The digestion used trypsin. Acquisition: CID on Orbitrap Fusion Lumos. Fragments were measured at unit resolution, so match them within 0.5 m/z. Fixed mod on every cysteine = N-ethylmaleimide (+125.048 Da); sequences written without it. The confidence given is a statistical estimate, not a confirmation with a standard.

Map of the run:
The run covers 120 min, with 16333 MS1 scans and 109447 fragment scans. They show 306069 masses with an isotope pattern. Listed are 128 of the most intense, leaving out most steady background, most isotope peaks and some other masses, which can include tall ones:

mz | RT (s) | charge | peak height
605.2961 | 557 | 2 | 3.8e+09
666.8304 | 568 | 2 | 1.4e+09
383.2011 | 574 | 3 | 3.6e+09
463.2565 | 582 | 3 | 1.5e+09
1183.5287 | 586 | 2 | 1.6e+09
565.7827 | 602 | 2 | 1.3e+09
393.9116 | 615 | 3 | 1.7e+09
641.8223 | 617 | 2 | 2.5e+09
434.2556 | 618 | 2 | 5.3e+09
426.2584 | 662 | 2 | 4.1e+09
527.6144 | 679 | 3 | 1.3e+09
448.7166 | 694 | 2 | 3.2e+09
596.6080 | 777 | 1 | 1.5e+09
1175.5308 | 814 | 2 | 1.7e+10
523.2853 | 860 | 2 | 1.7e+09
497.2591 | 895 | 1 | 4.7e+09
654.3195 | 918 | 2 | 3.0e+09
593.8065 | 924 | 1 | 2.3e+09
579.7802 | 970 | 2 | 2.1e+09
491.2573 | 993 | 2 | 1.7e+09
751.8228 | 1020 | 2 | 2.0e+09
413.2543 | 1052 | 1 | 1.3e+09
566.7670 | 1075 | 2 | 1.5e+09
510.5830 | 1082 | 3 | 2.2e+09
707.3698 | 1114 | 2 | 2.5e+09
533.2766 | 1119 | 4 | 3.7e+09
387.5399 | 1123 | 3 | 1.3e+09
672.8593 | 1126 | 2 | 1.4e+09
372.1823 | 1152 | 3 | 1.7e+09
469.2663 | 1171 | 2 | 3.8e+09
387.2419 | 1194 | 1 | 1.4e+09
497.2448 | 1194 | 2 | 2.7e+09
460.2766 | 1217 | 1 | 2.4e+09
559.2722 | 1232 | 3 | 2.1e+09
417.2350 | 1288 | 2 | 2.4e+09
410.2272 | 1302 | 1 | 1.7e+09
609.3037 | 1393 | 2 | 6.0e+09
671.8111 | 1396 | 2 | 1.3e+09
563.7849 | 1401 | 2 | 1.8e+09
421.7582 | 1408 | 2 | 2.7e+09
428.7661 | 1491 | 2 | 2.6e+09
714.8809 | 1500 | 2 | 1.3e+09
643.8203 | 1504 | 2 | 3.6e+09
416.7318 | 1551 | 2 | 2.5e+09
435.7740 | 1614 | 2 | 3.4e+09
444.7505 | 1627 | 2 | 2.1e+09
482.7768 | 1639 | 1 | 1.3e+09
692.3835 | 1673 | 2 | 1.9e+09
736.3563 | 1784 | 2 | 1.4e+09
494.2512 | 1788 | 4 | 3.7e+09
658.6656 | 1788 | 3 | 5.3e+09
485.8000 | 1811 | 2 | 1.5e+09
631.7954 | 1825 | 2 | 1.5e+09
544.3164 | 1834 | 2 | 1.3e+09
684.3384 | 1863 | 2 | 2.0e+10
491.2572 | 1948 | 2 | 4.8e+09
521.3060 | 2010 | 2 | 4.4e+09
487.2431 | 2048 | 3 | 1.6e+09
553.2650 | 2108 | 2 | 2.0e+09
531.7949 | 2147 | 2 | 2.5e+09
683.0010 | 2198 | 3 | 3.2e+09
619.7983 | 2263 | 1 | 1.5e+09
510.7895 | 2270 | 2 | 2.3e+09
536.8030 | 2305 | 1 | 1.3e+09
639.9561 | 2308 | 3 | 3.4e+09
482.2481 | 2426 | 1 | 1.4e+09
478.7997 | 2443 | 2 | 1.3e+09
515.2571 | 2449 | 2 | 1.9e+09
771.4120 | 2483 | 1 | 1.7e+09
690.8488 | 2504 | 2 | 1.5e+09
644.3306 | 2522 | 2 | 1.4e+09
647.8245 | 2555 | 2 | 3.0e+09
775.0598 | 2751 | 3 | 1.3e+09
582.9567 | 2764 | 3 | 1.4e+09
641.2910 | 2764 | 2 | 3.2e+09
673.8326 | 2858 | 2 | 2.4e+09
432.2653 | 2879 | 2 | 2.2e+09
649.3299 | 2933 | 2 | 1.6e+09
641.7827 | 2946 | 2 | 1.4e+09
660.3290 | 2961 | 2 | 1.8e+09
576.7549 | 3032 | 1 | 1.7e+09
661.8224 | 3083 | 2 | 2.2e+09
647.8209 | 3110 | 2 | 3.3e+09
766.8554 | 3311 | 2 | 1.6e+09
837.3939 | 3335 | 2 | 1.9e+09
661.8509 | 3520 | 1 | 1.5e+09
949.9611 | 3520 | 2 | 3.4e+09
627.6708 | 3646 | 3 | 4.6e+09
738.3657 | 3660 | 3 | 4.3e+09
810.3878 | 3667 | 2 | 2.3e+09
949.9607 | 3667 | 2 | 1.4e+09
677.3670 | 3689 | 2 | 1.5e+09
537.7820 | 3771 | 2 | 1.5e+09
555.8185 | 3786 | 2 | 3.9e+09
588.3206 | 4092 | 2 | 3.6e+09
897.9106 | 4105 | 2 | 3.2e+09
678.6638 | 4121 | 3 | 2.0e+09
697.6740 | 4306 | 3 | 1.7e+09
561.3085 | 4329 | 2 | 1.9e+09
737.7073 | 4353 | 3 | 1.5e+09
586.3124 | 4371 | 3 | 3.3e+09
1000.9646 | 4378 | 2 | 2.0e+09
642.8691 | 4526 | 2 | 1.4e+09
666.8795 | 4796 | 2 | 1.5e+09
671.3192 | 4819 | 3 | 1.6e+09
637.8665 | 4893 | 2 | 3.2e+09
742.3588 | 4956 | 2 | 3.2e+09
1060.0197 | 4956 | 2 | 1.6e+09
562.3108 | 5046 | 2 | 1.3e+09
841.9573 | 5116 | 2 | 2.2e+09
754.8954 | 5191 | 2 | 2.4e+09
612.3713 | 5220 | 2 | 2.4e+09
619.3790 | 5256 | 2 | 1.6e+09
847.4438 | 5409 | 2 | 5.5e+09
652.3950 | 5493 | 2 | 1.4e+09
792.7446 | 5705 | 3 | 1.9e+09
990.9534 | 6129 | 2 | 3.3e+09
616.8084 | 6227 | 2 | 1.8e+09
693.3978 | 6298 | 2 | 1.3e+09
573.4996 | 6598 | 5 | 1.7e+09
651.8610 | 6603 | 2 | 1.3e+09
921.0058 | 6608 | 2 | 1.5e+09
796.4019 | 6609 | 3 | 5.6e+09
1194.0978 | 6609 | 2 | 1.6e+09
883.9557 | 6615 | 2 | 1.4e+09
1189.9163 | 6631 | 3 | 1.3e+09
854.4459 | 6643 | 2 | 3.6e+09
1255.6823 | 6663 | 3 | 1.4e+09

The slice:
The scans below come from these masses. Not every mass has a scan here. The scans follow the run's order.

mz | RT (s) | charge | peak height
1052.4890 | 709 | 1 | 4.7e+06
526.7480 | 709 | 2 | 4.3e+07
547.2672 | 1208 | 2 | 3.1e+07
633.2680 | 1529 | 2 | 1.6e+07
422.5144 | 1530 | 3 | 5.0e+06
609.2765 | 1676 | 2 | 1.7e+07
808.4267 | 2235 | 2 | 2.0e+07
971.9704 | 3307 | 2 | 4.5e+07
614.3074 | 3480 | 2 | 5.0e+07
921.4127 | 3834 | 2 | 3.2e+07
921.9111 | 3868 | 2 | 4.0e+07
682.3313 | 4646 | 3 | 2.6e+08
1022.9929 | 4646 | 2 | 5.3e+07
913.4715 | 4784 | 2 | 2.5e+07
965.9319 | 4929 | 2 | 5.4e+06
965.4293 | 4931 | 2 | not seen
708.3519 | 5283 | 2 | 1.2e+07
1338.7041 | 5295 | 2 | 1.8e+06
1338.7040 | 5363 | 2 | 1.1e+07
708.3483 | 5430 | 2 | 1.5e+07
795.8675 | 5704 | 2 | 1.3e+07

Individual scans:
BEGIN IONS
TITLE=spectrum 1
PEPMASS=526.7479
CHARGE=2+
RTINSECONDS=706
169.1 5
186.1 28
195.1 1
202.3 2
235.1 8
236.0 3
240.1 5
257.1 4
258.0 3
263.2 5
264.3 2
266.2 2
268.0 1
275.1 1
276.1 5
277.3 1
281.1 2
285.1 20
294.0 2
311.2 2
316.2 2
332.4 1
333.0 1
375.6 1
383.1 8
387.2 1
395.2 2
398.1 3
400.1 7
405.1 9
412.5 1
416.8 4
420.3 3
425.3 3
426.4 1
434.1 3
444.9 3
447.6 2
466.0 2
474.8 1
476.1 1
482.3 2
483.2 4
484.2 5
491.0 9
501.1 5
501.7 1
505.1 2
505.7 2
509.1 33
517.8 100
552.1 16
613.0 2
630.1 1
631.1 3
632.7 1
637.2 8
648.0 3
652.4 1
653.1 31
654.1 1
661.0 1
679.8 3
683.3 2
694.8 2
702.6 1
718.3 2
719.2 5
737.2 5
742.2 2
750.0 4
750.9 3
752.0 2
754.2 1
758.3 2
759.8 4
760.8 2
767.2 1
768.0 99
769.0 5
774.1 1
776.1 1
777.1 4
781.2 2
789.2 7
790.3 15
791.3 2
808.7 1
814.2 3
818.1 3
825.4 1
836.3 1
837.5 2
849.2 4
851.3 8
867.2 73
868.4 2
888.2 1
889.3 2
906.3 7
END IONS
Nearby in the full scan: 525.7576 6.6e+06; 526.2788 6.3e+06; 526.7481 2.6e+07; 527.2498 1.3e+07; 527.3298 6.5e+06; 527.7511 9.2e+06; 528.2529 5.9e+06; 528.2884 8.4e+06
Best match: ANVDTFEEK
Match confidence: almost certain
Peak annotations:
mz,ion
186.1,b2
257.1,a3
276.1,y2
285.1,b3
383.1,b4-NH3
400.1,b4
405.1,y3
483.2,b5-H2O
484.2,b5-NH3
491.0,y8^2+
501.1,b5
517.8,p-H2O^2+
552.1,y4
653.1,y5
654.1,y5 iso1
768.0,y6
769.0,y6 iso1
867.2,y7
906.3,b8

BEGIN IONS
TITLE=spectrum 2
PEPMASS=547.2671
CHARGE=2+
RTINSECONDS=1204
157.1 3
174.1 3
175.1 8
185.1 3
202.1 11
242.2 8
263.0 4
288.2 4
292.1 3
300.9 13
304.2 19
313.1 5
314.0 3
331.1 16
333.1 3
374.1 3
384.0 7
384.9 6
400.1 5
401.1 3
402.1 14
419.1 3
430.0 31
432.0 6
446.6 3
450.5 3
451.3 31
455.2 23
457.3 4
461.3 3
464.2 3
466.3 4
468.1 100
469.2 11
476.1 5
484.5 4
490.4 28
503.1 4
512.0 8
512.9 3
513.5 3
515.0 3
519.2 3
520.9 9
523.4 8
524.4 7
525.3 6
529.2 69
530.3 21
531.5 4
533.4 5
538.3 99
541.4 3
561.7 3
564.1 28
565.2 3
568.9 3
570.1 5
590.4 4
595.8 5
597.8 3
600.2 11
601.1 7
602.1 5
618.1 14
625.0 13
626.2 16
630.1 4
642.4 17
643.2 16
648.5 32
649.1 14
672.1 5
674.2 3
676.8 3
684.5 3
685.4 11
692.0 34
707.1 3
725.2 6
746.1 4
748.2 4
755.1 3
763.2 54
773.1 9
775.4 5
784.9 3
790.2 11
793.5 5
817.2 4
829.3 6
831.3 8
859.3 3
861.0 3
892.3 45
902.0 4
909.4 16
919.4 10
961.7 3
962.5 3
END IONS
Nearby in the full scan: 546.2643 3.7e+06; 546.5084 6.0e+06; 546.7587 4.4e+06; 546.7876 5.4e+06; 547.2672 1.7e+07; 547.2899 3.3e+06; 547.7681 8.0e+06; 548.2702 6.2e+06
Best match: NSEAQLFER
Match confidence: almost certain
Peak annotations:
mz,ion
174.1,a2
175.1,y1
185.1,b2-NH3
202.1,b2
304.2,y2
313.1,b3-H2O
331.1,b3
384.0,b4-H2O
402.1,b4
451.3,y3
490.4,y8^2+
538.3,p-H2O^2+
564.1,y4
565.2,y4 iso1
626.2,b6-NH3
674.2,y5-H2O
692.0,y5
763.2,y6
790.2,b7
892.3,y7
919.4,b8

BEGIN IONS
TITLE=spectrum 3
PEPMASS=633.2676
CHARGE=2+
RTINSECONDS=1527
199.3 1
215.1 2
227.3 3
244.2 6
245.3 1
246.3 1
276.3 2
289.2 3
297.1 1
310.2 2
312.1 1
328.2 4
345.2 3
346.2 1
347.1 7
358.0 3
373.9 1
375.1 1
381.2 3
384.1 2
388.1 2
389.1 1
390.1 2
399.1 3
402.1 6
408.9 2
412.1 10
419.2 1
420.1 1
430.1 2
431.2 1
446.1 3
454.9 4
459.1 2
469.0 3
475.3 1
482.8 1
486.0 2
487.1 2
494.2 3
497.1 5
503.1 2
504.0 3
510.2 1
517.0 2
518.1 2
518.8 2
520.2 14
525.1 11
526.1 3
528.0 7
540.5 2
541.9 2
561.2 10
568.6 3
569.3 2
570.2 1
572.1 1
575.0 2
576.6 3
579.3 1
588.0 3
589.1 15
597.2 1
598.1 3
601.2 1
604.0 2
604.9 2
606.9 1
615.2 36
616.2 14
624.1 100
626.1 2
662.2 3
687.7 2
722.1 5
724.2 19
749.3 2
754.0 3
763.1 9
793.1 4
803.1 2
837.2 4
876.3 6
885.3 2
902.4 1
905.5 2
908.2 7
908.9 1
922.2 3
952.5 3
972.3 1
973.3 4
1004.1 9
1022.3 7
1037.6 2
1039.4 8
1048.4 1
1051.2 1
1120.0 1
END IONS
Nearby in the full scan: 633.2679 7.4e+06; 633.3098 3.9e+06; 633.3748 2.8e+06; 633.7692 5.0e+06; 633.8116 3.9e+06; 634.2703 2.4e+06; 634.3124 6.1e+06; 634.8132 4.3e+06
Best match: ECDACLHPK
Match confidence: almost certain
Peak annotations:
mz,ion
358.0,b2
381.2,y3
454.9,b3-H2O
494.2,y4
568.6,y8^2+
624.1,p-H2O^2+
722.1,y5
754.0,b5-H2O
793.1,y6
885.3,b6
908.2,y7
1004.1,b7-H2O
1022.3,b7

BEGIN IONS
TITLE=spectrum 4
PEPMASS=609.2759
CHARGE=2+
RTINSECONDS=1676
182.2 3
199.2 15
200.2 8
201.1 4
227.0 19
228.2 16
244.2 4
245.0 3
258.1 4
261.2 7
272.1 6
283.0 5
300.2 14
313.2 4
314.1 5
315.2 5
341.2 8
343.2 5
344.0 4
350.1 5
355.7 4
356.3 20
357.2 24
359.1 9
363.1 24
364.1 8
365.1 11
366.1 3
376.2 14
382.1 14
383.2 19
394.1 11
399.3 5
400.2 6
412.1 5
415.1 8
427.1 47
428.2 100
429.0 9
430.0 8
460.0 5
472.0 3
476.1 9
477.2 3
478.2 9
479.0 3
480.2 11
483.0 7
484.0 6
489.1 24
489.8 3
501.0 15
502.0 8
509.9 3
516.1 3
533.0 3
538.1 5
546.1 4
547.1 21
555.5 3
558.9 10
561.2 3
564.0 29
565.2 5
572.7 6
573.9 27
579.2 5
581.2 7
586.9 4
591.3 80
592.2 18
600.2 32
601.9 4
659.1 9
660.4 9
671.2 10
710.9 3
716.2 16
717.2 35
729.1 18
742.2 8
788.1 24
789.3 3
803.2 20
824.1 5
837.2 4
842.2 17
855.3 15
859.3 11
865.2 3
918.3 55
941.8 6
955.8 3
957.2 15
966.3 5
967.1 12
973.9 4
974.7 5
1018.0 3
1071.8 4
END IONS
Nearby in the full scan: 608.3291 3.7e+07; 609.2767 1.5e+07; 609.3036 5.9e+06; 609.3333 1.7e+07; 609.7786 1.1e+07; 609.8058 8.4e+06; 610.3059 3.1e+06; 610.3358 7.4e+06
Best match: ACDSGGILDNK
Match confidence: almost certain
Peak annotations:
mz,ion
359.1,y3-NH3 or y7^2+
376.2,y3
415.1,b3
489.1,y4
502.0,b4
558.9,b5
573.9,y10^2+
600.2,p-H2O^2+
659.1,y6
716.2,y7
729.1,b7
803.2,y8
842.2,b8
918.3,y9
957.2,b9

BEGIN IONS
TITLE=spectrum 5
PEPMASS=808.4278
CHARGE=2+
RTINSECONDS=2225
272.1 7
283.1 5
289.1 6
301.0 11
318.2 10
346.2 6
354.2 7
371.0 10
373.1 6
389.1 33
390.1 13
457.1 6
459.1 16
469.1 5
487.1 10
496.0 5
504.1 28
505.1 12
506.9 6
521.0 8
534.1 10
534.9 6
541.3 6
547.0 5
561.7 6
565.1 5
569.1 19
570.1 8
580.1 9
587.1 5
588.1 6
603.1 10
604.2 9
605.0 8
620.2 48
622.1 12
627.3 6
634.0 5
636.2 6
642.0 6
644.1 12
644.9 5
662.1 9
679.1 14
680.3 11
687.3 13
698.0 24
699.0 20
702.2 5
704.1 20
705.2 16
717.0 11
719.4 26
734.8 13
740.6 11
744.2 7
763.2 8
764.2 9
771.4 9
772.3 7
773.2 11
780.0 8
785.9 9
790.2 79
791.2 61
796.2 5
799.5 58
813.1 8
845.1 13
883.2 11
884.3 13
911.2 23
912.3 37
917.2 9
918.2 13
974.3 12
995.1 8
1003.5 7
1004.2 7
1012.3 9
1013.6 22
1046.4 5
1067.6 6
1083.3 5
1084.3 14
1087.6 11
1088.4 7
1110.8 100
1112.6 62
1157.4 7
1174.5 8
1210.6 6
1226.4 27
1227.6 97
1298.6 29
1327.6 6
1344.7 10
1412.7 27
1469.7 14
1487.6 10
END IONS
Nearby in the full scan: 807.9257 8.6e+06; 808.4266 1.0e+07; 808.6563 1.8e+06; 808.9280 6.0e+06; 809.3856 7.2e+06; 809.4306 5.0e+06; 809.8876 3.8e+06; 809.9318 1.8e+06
Best match: RDALLEN(deam)VTVDANGK
Match confidence: highly likely
Peak annotations:
mz,ion
272.1,b2
318.2,y3
371.0,y4-H2O
389.1,y4
487.1,y5-NH3
504.1,y5
505.1,y5 iso1
541.3,a5
603.1,y6
799.5,p-H2O^2+
912.3,b8
1013.6,b9
1112.6,b10
1210.6,b11-NH3
1227.6,b11
1298.6,b12
1327.6,y13-NH3
1344.7,y13
1412.7,b13
1469.7,b14

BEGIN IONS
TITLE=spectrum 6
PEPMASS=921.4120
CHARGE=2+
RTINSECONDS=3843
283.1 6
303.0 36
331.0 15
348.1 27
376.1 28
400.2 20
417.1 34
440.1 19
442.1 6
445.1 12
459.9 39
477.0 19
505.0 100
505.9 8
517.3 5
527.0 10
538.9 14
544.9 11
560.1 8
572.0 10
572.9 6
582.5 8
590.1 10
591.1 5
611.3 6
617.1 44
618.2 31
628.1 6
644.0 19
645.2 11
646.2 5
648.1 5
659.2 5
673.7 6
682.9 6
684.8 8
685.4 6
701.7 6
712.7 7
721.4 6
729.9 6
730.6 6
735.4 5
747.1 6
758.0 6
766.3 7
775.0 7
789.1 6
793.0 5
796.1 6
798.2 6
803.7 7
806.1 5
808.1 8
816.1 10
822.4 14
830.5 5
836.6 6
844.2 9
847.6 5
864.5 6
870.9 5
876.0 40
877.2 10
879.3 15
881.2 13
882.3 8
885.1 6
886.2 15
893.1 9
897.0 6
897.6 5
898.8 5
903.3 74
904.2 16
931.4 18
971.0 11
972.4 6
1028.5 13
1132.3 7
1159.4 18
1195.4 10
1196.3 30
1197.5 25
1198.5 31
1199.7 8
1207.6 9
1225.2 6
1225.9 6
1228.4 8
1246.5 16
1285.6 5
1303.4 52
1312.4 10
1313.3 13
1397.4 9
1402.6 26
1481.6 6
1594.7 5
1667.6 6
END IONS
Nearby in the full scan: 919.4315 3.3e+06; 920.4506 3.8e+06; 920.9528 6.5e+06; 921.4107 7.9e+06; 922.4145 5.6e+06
Best match: YFEVGSCSNLGDAQAR
Match confidence: almost certain
Peak annotations:
mz,ion
283.1,a2
440.1,b3
445.1,y4
560.1,y5
617.1,y6
701.7,y13^2+
766.3,y14^2+
893.1,b7-H2O
931.4,y9
1159.4,y10
1228.4,y11-H2O
1246.5,y11
1285.6,y12-H2O
1303.4,y12
1397.4,b12
1402.6,y13
1667.6,b15

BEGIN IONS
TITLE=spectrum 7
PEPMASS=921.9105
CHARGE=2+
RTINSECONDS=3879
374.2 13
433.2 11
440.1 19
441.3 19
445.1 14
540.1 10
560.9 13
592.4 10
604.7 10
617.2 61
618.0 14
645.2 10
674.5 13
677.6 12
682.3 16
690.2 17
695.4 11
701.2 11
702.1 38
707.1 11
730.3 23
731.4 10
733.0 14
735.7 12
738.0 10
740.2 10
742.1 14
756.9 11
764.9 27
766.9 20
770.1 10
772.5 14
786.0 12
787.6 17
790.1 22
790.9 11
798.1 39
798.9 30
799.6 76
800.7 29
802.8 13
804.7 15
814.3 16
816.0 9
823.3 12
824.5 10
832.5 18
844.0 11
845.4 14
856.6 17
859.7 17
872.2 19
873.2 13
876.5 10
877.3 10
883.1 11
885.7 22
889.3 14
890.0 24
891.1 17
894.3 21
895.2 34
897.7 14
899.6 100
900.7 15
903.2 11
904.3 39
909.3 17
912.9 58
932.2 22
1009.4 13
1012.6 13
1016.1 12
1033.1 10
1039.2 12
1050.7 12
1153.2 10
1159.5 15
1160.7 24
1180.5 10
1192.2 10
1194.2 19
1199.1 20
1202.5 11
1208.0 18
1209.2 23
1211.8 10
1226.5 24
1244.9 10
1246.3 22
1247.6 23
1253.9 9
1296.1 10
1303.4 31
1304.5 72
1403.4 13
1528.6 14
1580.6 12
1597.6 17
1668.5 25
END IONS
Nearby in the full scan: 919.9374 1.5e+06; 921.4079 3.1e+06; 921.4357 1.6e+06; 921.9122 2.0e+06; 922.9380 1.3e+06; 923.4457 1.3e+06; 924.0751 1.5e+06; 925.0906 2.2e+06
Relative to scan 6, this peptide measures about 1.00 Da heavier. Shared peaks include that scan's b3, y4, y6 and y13^2+.
Best match: YFEVGSCSN(deam)LGDAQAR
Match confidence: highly likely
Peak annotations:
mz,ion
374.2,y3
440.1,b3
445.1,y4
617.2,y6
702.1,y13^2+
730.3,y7
731.4,y7 iso1
766.9,y14^2+
845.4,y8
912.9,p-H2O^2+
932.2,y9
1226.5,b10
1247.6,y11
1304.5,y12
1403.4,y13
1580.6,b14-NH3
1597.6,b14
1668.5,b15

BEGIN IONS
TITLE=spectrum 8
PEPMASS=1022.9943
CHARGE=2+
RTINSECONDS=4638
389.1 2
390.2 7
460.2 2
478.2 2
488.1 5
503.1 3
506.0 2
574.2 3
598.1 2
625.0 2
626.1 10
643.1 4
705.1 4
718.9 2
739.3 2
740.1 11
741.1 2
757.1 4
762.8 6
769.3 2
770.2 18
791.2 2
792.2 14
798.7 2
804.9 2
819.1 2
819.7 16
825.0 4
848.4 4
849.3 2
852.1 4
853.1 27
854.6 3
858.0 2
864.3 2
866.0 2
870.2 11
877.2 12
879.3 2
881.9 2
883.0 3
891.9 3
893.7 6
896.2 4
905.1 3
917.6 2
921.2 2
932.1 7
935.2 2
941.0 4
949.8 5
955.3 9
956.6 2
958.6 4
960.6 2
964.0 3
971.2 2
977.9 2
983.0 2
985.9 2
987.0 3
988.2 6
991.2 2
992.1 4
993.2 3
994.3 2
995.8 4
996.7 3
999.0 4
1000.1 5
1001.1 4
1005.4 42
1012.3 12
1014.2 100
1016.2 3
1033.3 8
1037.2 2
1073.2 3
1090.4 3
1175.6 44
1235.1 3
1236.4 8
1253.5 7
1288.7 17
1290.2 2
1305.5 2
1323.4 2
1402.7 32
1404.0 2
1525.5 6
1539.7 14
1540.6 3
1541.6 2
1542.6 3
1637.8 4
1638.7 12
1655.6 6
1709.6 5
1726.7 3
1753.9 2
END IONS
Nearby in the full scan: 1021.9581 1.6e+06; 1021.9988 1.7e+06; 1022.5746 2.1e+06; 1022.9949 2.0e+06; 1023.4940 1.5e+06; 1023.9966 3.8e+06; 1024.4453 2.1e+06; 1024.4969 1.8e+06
Best match: QYDVHNLYGYSMAIATAK
Match confidence: almost certain
Peak annotations:
mz,ion
488.1,b4-H2O
503.1,y5
574.2,y6
626.1,b5-NH3
643.1,b5
705.1,y7
740.1,b6-NH3
741.1,b6-NH3 iso1
757.1,b6
770.2,y14^2+
792.2,y8
853.1,b7-NH3
870.2,b7
877.2,y16^2+
955.3,y9
1005.4,a8
1012.3,y10
1014.2,p-H2O^2+
1033.3,b8
1073.2,b9-NH3
1090.4,b9
1175.6,y11
1236.4,b10-NH3
1253.5,b10
1288.7,y12
1402.7,y13
1525.5,b13-NH3
1539.7,y14
1540.6,y14 iso1
1542.6,b13
1638.7,y15
1655.6,b14
1709.6,b15-NH3
1726.7,b15

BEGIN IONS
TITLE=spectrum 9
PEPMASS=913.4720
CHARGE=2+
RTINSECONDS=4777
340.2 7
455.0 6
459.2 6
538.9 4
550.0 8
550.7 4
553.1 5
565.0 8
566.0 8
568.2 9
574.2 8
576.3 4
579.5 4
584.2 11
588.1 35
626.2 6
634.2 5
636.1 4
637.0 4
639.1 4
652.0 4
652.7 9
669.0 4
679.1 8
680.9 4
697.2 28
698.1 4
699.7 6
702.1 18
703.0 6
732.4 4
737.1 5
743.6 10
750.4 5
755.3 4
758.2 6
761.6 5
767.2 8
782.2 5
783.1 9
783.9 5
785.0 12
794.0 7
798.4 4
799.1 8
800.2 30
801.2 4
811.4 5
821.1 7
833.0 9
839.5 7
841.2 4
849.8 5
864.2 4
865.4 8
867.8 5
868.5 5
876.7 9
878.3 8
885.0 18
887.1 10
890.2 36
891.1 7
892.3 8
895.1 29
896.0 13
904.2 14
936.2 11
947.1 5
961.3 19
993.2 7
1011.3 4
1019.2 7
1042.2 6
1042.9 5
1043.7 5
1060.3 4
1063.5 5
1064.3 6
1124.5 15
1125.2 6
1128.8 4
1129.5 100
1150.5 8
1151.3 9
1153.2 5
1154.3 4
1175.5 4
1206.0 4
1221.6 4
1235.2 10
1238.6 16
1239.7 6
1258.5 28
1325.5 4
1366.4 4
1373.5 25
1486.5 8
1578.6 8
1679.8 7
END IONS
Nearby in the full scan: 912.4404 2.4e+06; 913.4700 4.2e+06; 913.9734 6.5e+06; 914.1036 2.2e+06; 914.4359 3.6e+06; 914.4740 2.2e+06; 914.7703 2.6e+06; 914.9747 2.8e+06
Best match: LLLLDEPAAGMNPNETK
Match confidence: almost certain
Peak annotations:
mz,ion
340.2,b3
565.0,y11^2+
568.2,b5
588.1,y5
679.1,b6-H2O
697.2,b6
698.1,b6 iso1
702.1,y6
703.0,y6 iso1
743.6,y14^2+
800.2,y15^2+
833.0,y7
865.4,b8
890.2,y8
891.1,y8 iso1
904.2,p-H2O^2+
936.2,b9
961.3,y9
1124.5,b11
1129.5,y11
1221.6,b12-NH3
1238.6,b12
1239.7,b12 iso1
1258.5,y12
1373.5,y13
1486.5,y14
1578.6,b15
1679.8,b16

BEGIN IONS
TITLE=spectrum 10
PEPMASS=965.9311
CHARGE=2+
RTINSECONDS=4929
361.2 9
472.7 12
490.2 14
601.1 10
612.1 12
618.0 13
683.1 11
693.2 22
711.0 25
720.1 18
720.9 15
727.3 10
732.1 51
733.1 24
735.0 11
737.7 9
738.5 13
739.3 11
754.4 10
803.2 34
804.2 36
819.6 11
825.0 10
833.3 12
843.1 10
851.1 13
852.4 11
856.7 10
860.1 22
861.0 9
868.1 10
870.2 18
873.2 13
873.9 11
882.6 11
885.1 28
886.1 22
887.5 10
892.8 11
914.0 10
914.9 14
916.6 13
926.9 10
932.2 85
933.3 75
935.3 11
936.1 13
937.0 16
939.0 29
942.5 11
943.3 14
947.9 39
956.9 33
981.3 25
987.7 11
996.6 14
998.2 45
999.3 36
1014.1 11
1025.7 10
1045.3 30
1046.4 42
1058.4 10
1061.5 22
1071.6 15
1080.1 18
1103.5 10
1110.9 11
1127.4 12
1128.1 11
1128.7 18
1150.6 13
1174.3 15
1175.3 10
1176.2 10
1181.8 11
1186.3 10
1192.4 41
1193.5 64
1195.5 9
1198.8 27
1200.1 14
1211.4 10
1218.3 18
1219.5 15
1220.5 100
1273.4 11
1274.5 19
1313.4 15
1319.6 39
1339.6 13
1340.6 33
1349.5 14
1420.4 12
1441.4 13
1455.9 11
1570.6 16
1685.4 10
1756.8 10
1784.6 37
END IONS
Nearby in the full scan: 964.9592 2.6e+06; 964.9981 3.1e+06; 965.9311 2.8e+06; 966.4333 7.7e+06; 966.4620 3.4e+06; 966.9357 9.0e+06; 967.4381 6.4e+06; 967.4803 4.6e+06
Best match: DMQDTFFIEAN(deam)QEDVK
Match confidence: highly likely
Peak annotations:
mz,ion
361.2,y3
490.2,y4
720.1,b6-H2O
804.2,y7
885.1,b7
933.3,y8
956.9,p-H2O^2+
981.3,b8-NH3
998.2,b8
999.3,b8 iso1
1046.4,y9
1127.4,b9
1193.5,y10
1313.4,b11
1340.6,y11
1441.4,b12
1570.6,b13
1784.6,b15

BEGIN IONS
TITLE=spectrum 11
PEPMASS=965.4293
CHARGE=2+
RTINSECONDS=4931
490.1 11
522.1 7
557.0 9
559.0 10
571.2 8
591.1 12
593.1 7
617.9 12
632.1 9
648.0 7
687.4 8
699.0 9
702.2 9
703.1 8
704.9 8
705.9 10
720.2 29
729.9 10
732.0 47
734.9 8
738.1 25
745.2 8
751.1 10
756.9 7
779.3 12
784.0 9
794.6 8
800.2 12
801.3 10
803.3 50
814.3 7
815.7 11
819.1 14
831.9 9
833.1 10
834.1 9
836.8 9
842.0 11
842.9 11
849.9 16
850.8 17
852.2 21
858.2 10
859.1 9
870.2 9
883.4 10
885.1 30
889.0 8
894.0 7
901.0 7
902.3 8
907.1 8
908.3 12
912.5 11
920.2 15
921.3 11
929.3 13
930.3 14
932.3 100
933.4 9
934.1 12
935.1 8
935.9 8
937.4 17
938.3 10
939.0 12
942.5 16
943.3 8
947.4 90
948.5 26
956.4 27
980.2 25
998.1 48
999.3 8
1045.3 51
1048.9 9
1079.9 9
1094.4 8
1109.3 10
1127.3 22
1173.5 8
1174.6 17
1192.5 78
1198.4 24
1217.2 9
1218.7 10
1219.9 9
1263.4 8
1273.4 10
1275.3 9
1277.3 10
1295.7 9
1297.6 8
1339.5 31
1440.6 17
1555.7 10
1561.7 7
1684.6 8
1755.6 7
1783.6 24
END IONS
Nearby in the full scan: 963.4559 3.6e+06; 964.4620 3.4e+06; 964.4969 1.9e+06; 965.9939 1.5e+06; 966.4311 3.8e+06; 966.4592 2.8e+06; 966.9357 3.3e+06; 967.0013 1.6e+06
Against scan 10, the neutral mass is about 1.00 Da lighter. Shared peaks include that scan's b7, b8 and b9.
Best match: DMQDTFFIEANQEDVK
Match confidence: almost certain
Peak annotations:
mz,ion
490.1,b4 or y4
591.1,b5
720.2,b6-H2O
732.0,y6
738.1,b6
803.3,y7
885.1,b7
932.3,y8
933.4,y8 iso1
956.4,p-H2O^2+
998.1,b8
999.3,b8 iso1
1045.3,y9
1109.3,b9-H2O
1127.3,b9
1192.5,y10
1198.4,b10
1339.5,y11
1440.6,y12 or b12
1555.7,y13
1684.6,b14
1755.6,a15
1783.6,b15

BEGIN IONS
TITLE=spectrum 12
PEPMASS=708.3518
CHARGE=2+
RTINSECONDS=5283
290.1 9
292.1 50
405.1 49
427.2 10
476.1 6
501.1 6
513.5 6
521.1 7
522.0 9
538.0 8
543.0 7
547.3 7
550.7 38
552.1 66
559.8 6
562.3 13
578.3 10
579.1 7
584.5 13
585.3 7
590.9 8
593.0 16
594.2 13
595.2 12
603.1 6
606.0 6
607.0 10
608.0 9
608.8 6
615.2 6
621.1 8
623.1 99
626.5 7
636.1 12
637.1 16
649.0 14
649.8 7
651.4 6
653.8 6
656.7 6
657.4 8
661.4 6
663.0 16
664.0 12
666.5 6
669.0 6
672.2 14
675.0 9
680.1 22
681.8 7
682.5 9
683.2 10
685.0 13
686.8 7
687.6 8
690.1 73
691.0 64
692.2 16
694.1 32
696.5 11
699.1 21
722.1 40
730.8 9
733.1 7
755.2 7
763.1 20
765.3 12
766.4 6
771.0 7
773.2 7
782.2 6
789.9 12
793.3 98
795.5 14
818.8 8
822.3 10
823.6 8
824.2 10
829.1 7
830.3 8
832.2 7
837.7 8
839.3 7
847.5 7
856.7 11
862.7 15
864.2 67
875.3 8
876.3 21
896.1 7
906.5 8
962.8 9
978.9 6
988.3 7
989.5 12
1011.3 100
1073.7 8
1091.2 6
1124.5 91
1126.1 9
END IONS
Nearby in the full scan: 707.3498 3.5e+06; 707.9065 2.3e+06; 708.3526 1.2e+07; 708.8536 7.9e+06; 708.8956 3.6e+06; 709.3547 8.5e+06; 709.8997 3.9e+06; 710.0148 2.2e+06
Best match: YQIFAAVAFDDR
Match confidence: almost certain
Peak annotations:
mz,ion
290.1,y2
292.1,b2
405.1,b3 or y3
552.1,y4 or b4
623.1,y5 or b5
694.1,b6
699.1,p-H2O^2+
722.1,y6
793.3,y7
864.2,y8
1011.3,y9
1124.5,y10

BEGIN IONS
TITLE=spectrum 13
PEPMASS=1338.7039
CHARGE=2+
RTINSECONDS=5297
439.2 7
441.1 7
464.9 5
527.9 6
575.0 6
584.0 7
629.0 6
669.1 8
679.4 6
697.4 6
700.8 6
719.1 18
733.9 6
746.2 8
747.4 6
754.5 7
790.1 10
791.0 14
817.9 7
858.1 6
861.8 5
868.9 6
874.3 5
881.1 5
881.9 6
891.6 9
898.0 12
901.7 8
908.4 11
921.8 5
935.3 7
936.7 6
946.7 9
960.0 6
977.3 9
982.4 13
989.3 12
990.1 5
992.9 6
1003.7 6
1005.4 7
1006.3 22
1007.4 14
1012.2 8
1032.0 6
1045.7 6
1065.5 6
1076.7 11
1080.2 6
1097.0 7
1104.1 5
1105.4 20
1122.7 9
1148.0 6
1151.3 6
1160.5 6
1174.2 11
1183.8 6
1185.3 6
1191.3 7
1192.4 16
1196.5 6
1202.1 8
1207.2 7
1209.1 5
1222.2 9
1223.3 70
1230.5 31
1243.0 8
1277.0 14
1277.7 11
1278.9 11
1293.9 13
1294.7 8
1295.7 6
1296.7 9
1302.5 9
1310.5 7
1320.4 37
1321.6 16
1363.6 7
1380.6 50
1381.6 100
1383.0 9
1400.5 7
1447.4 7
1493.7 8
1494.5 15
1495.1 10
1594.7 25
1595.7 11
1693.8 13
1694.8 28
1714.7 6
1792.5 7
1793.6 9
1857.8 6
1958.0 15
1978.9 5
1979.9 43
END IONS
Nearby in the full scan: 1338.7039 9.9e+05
Best match: GPQVTVDGEVVTLPVATGHVSVTAEGR via the M+1 peak
Match confidence: almost certain
Peak annotations:
mz,ion
747.4,y15^2+
982.4,b10
990.1,y20^2+
1097.0,y22^2+
1122.7,b23^2+
1363.6,y14-NH3
1380.6,y14
1493.7,y15
1594.7,y16
1595.7,y16 iso1
1693.8,y17
1857.8,b19
1978.9,y20

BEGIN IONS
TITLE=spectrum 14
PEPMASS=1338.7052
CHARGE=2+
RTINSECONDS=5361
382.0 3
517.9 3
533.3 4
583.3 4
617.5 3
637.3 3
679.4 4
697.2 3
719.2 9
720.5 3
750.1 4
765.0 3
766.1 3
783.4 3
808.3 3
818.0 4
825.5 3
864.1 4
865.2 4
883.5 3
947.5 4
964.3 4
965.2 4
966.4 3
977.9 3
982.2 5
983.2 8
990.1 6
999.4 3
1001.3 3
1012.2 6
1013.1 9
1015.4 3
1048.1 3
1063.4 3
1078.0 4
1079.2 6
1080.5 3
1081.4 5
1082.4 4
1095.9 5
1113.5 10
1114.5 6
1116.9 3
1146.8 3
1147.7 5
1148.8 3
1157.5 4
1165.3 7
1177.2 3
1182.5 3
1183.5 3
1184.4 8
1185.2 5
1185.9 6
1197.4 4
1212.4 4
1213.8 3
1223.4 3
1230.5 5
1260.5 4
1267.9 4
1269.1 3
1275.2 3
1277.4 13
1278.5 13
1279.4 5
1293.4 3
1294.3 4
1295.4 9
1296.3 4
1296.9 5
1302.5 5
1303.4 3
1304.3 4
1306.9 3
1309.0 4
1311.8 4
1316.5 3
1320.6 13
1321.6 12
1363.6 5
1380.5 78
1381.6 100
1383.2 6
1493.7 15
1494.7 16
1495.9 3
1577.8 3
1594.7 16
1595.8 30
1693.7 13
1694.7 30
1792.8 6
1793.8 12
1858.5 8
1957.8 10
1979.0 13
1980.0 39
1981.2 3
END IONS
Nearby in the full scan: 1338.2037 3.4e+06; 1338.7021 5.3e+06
Best match: GPQVTVDGEVVTLPVATGHVSVTAEGR via the M+1 peak
Match confidence: almost certain
Peak annotations:
mz,ion
382.0,b4
533.3,y5
697.2,b7
719.2,y7
865.2,b9-H2O
964.3,b10-H2O
1063.4,b11-H2O
1081.4,b11
1113.5,y11
1114.5,y11 iso1
1165.3,b12-NH3
1182.5,b12
1184.4,y12
1277.4,b13-H2O
1278.5,b13-NH3
1279.4,b13-NH3 iso1
1295.4,b13
1296.3,b13 iso1
1363.6,y14-NH3
1380.5,y14
1493.7,y15
1494.7,y15 iso1
1594.7,y16
1693.7,y17
1792.8,y18
1979.0,y20

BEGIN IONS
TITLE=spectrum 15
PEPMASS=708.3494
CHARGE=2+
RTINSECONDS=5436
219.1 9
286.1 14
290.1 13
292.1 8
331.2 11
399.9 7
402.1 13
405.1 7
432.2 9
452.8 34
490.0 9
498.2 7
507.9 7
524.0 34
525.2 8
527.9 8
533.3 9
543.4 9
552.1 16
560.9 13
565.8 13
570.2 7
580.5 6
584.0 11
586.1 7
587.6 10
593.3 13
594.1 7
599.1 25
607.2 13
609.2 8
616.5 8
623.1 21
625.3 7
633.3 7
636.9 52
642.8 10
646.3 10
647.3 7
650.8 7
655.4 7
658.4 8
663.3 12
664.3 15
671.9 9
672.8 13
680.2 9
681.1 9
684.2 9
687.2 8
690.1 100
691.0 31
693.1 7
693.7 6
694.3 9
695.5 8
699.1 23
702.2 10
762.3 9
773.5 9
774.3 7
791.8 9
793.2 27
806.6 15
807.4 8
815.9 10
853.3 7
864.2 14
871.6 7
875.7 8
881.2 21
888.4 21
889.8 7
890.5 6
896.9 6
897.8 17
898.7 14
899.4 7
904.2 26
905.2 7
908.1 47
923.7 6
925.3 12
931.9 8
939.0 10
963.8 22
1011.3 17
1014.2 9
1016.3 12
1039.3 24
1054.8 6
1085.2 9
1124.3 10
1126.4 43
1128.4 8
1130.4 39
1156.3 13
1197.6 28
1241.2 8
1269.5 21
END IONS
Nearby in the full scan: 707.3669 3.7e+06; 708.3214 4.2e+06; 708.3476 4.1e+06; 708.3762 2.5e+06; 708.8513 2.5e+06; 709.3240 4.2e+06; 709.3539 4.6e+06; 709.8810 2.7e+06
The same precursor as scan 12, but 3 min later. Recurring here: that scan's b2, b6, y2, y7, y8 and y10.
Best match: YQIFAAVAFDDR
Match confidence: highly likely
Peak annotations:
mz,ion
290.1,y2
292.1,b2
552.1,y4 or b4
623.1,y5 or b5
694.3,b6
699.1,p-H2O^2+
793.2,y7
864.2,y8
1011.3,y9 or b9
1124.3,y10
1126.4,b10

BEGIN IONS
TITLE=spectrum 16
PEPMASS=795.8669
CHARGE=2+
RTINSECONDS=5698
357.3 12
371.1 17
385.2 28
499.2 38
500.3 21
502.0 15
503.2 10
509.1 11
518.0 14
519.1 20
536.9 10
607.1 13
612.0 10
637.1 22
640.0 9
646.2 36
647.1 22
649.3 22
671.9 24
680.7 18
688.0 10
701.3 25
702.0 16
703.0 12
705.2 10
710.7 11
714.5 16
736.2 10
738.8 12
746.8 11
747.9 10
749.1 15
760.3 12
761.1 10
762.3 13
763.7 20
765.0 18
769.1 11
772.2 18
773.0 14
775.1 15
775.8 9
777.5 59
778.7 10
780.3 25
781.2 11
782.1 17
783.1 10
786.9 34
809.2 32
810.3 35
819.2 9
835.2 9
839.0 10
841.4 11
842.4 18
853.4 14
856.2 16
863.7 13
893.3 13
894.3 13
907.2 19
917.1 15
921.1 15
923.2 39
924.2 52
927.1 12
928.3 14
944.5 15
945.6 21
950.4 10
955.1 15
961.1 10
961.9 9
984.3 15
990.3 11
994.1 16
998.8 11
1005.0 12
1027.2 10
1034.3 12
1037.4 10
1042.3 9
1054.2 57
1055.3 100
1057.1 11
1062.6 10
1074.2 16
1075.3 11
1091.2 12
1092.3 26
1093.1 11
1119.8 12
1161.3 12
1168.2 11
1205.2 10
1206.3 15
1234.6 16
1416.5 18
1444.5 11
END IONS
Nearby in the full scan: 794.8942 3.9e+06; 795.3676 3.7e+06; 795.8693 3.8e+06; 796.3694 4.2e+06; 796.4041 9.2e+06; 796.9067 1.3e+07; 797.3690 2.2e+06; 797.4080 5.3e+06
Best match: GMFSIMNYM(ox)NPLR via the M+1 peak
Match confidence: highly likely
Also possible: GMFSIMN(deam)YM(ox)NPLR, less likely
Deamidation and a 13C precursor both add about 1 Da.
Peak annotations (first sequence):
mz,ion
385.2,y3
499.2,y4
518.0,b5-H2O
646.2,y5
649.3,b6-H2O
809.2,y6
923.2,y7
1054.2,y8
1074.2,b9-NH3
1075.3,b9-NH3 iso1
1091.2,b9
1205.2,b10

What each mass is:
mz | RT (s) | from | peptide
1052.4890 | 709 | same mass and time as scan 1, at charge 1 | ANVDTFEEK
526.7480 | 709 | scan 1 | ANVDTFEEK
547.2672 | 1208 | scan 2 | NSEAQLFER
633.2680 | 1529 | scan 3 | ECDACLHPK
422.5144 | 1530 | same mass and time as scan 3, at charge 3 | ECDACLHPK
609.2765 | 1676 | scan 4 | ACDSGGILDNK
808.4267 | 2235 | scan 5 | RDALLEN(deam)VTVDANGK
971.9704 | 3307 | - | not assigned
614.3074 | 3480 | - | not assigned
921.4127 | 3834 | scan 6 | YFEVGSCSNLGDAQAR
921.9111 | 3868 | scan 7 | YFEVGSCSN(deam)LGDAQAR
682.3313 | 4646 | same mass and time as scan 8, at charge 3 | QYDVHNLYGYSMAIATAK
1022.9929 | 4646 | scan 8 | QYDVHNLYGYSMAIATAK
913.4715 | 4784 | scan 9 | LLLLDEPAAGMNPNETK
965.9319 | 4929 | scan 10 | DMQDTFFIEAN(deam)QEDVK
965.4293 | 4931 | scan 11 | DMQDTFFIEANQEDVK
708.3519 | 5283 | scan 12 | YQIFAAVAFDDR
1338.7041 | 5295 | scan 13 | GPQVTVDGEVVTLPVATGHVSVTAEGR via the M+1 peak
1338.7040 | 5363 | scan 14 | GPQVTVDGEVVTLPVATGHVSVTAEGR via the M+1 peak
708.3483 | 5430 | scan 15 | YQIFAAVAFDDR
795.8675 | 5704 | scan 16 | GMFSIMNYM(ox)NPLR via the M+1 peak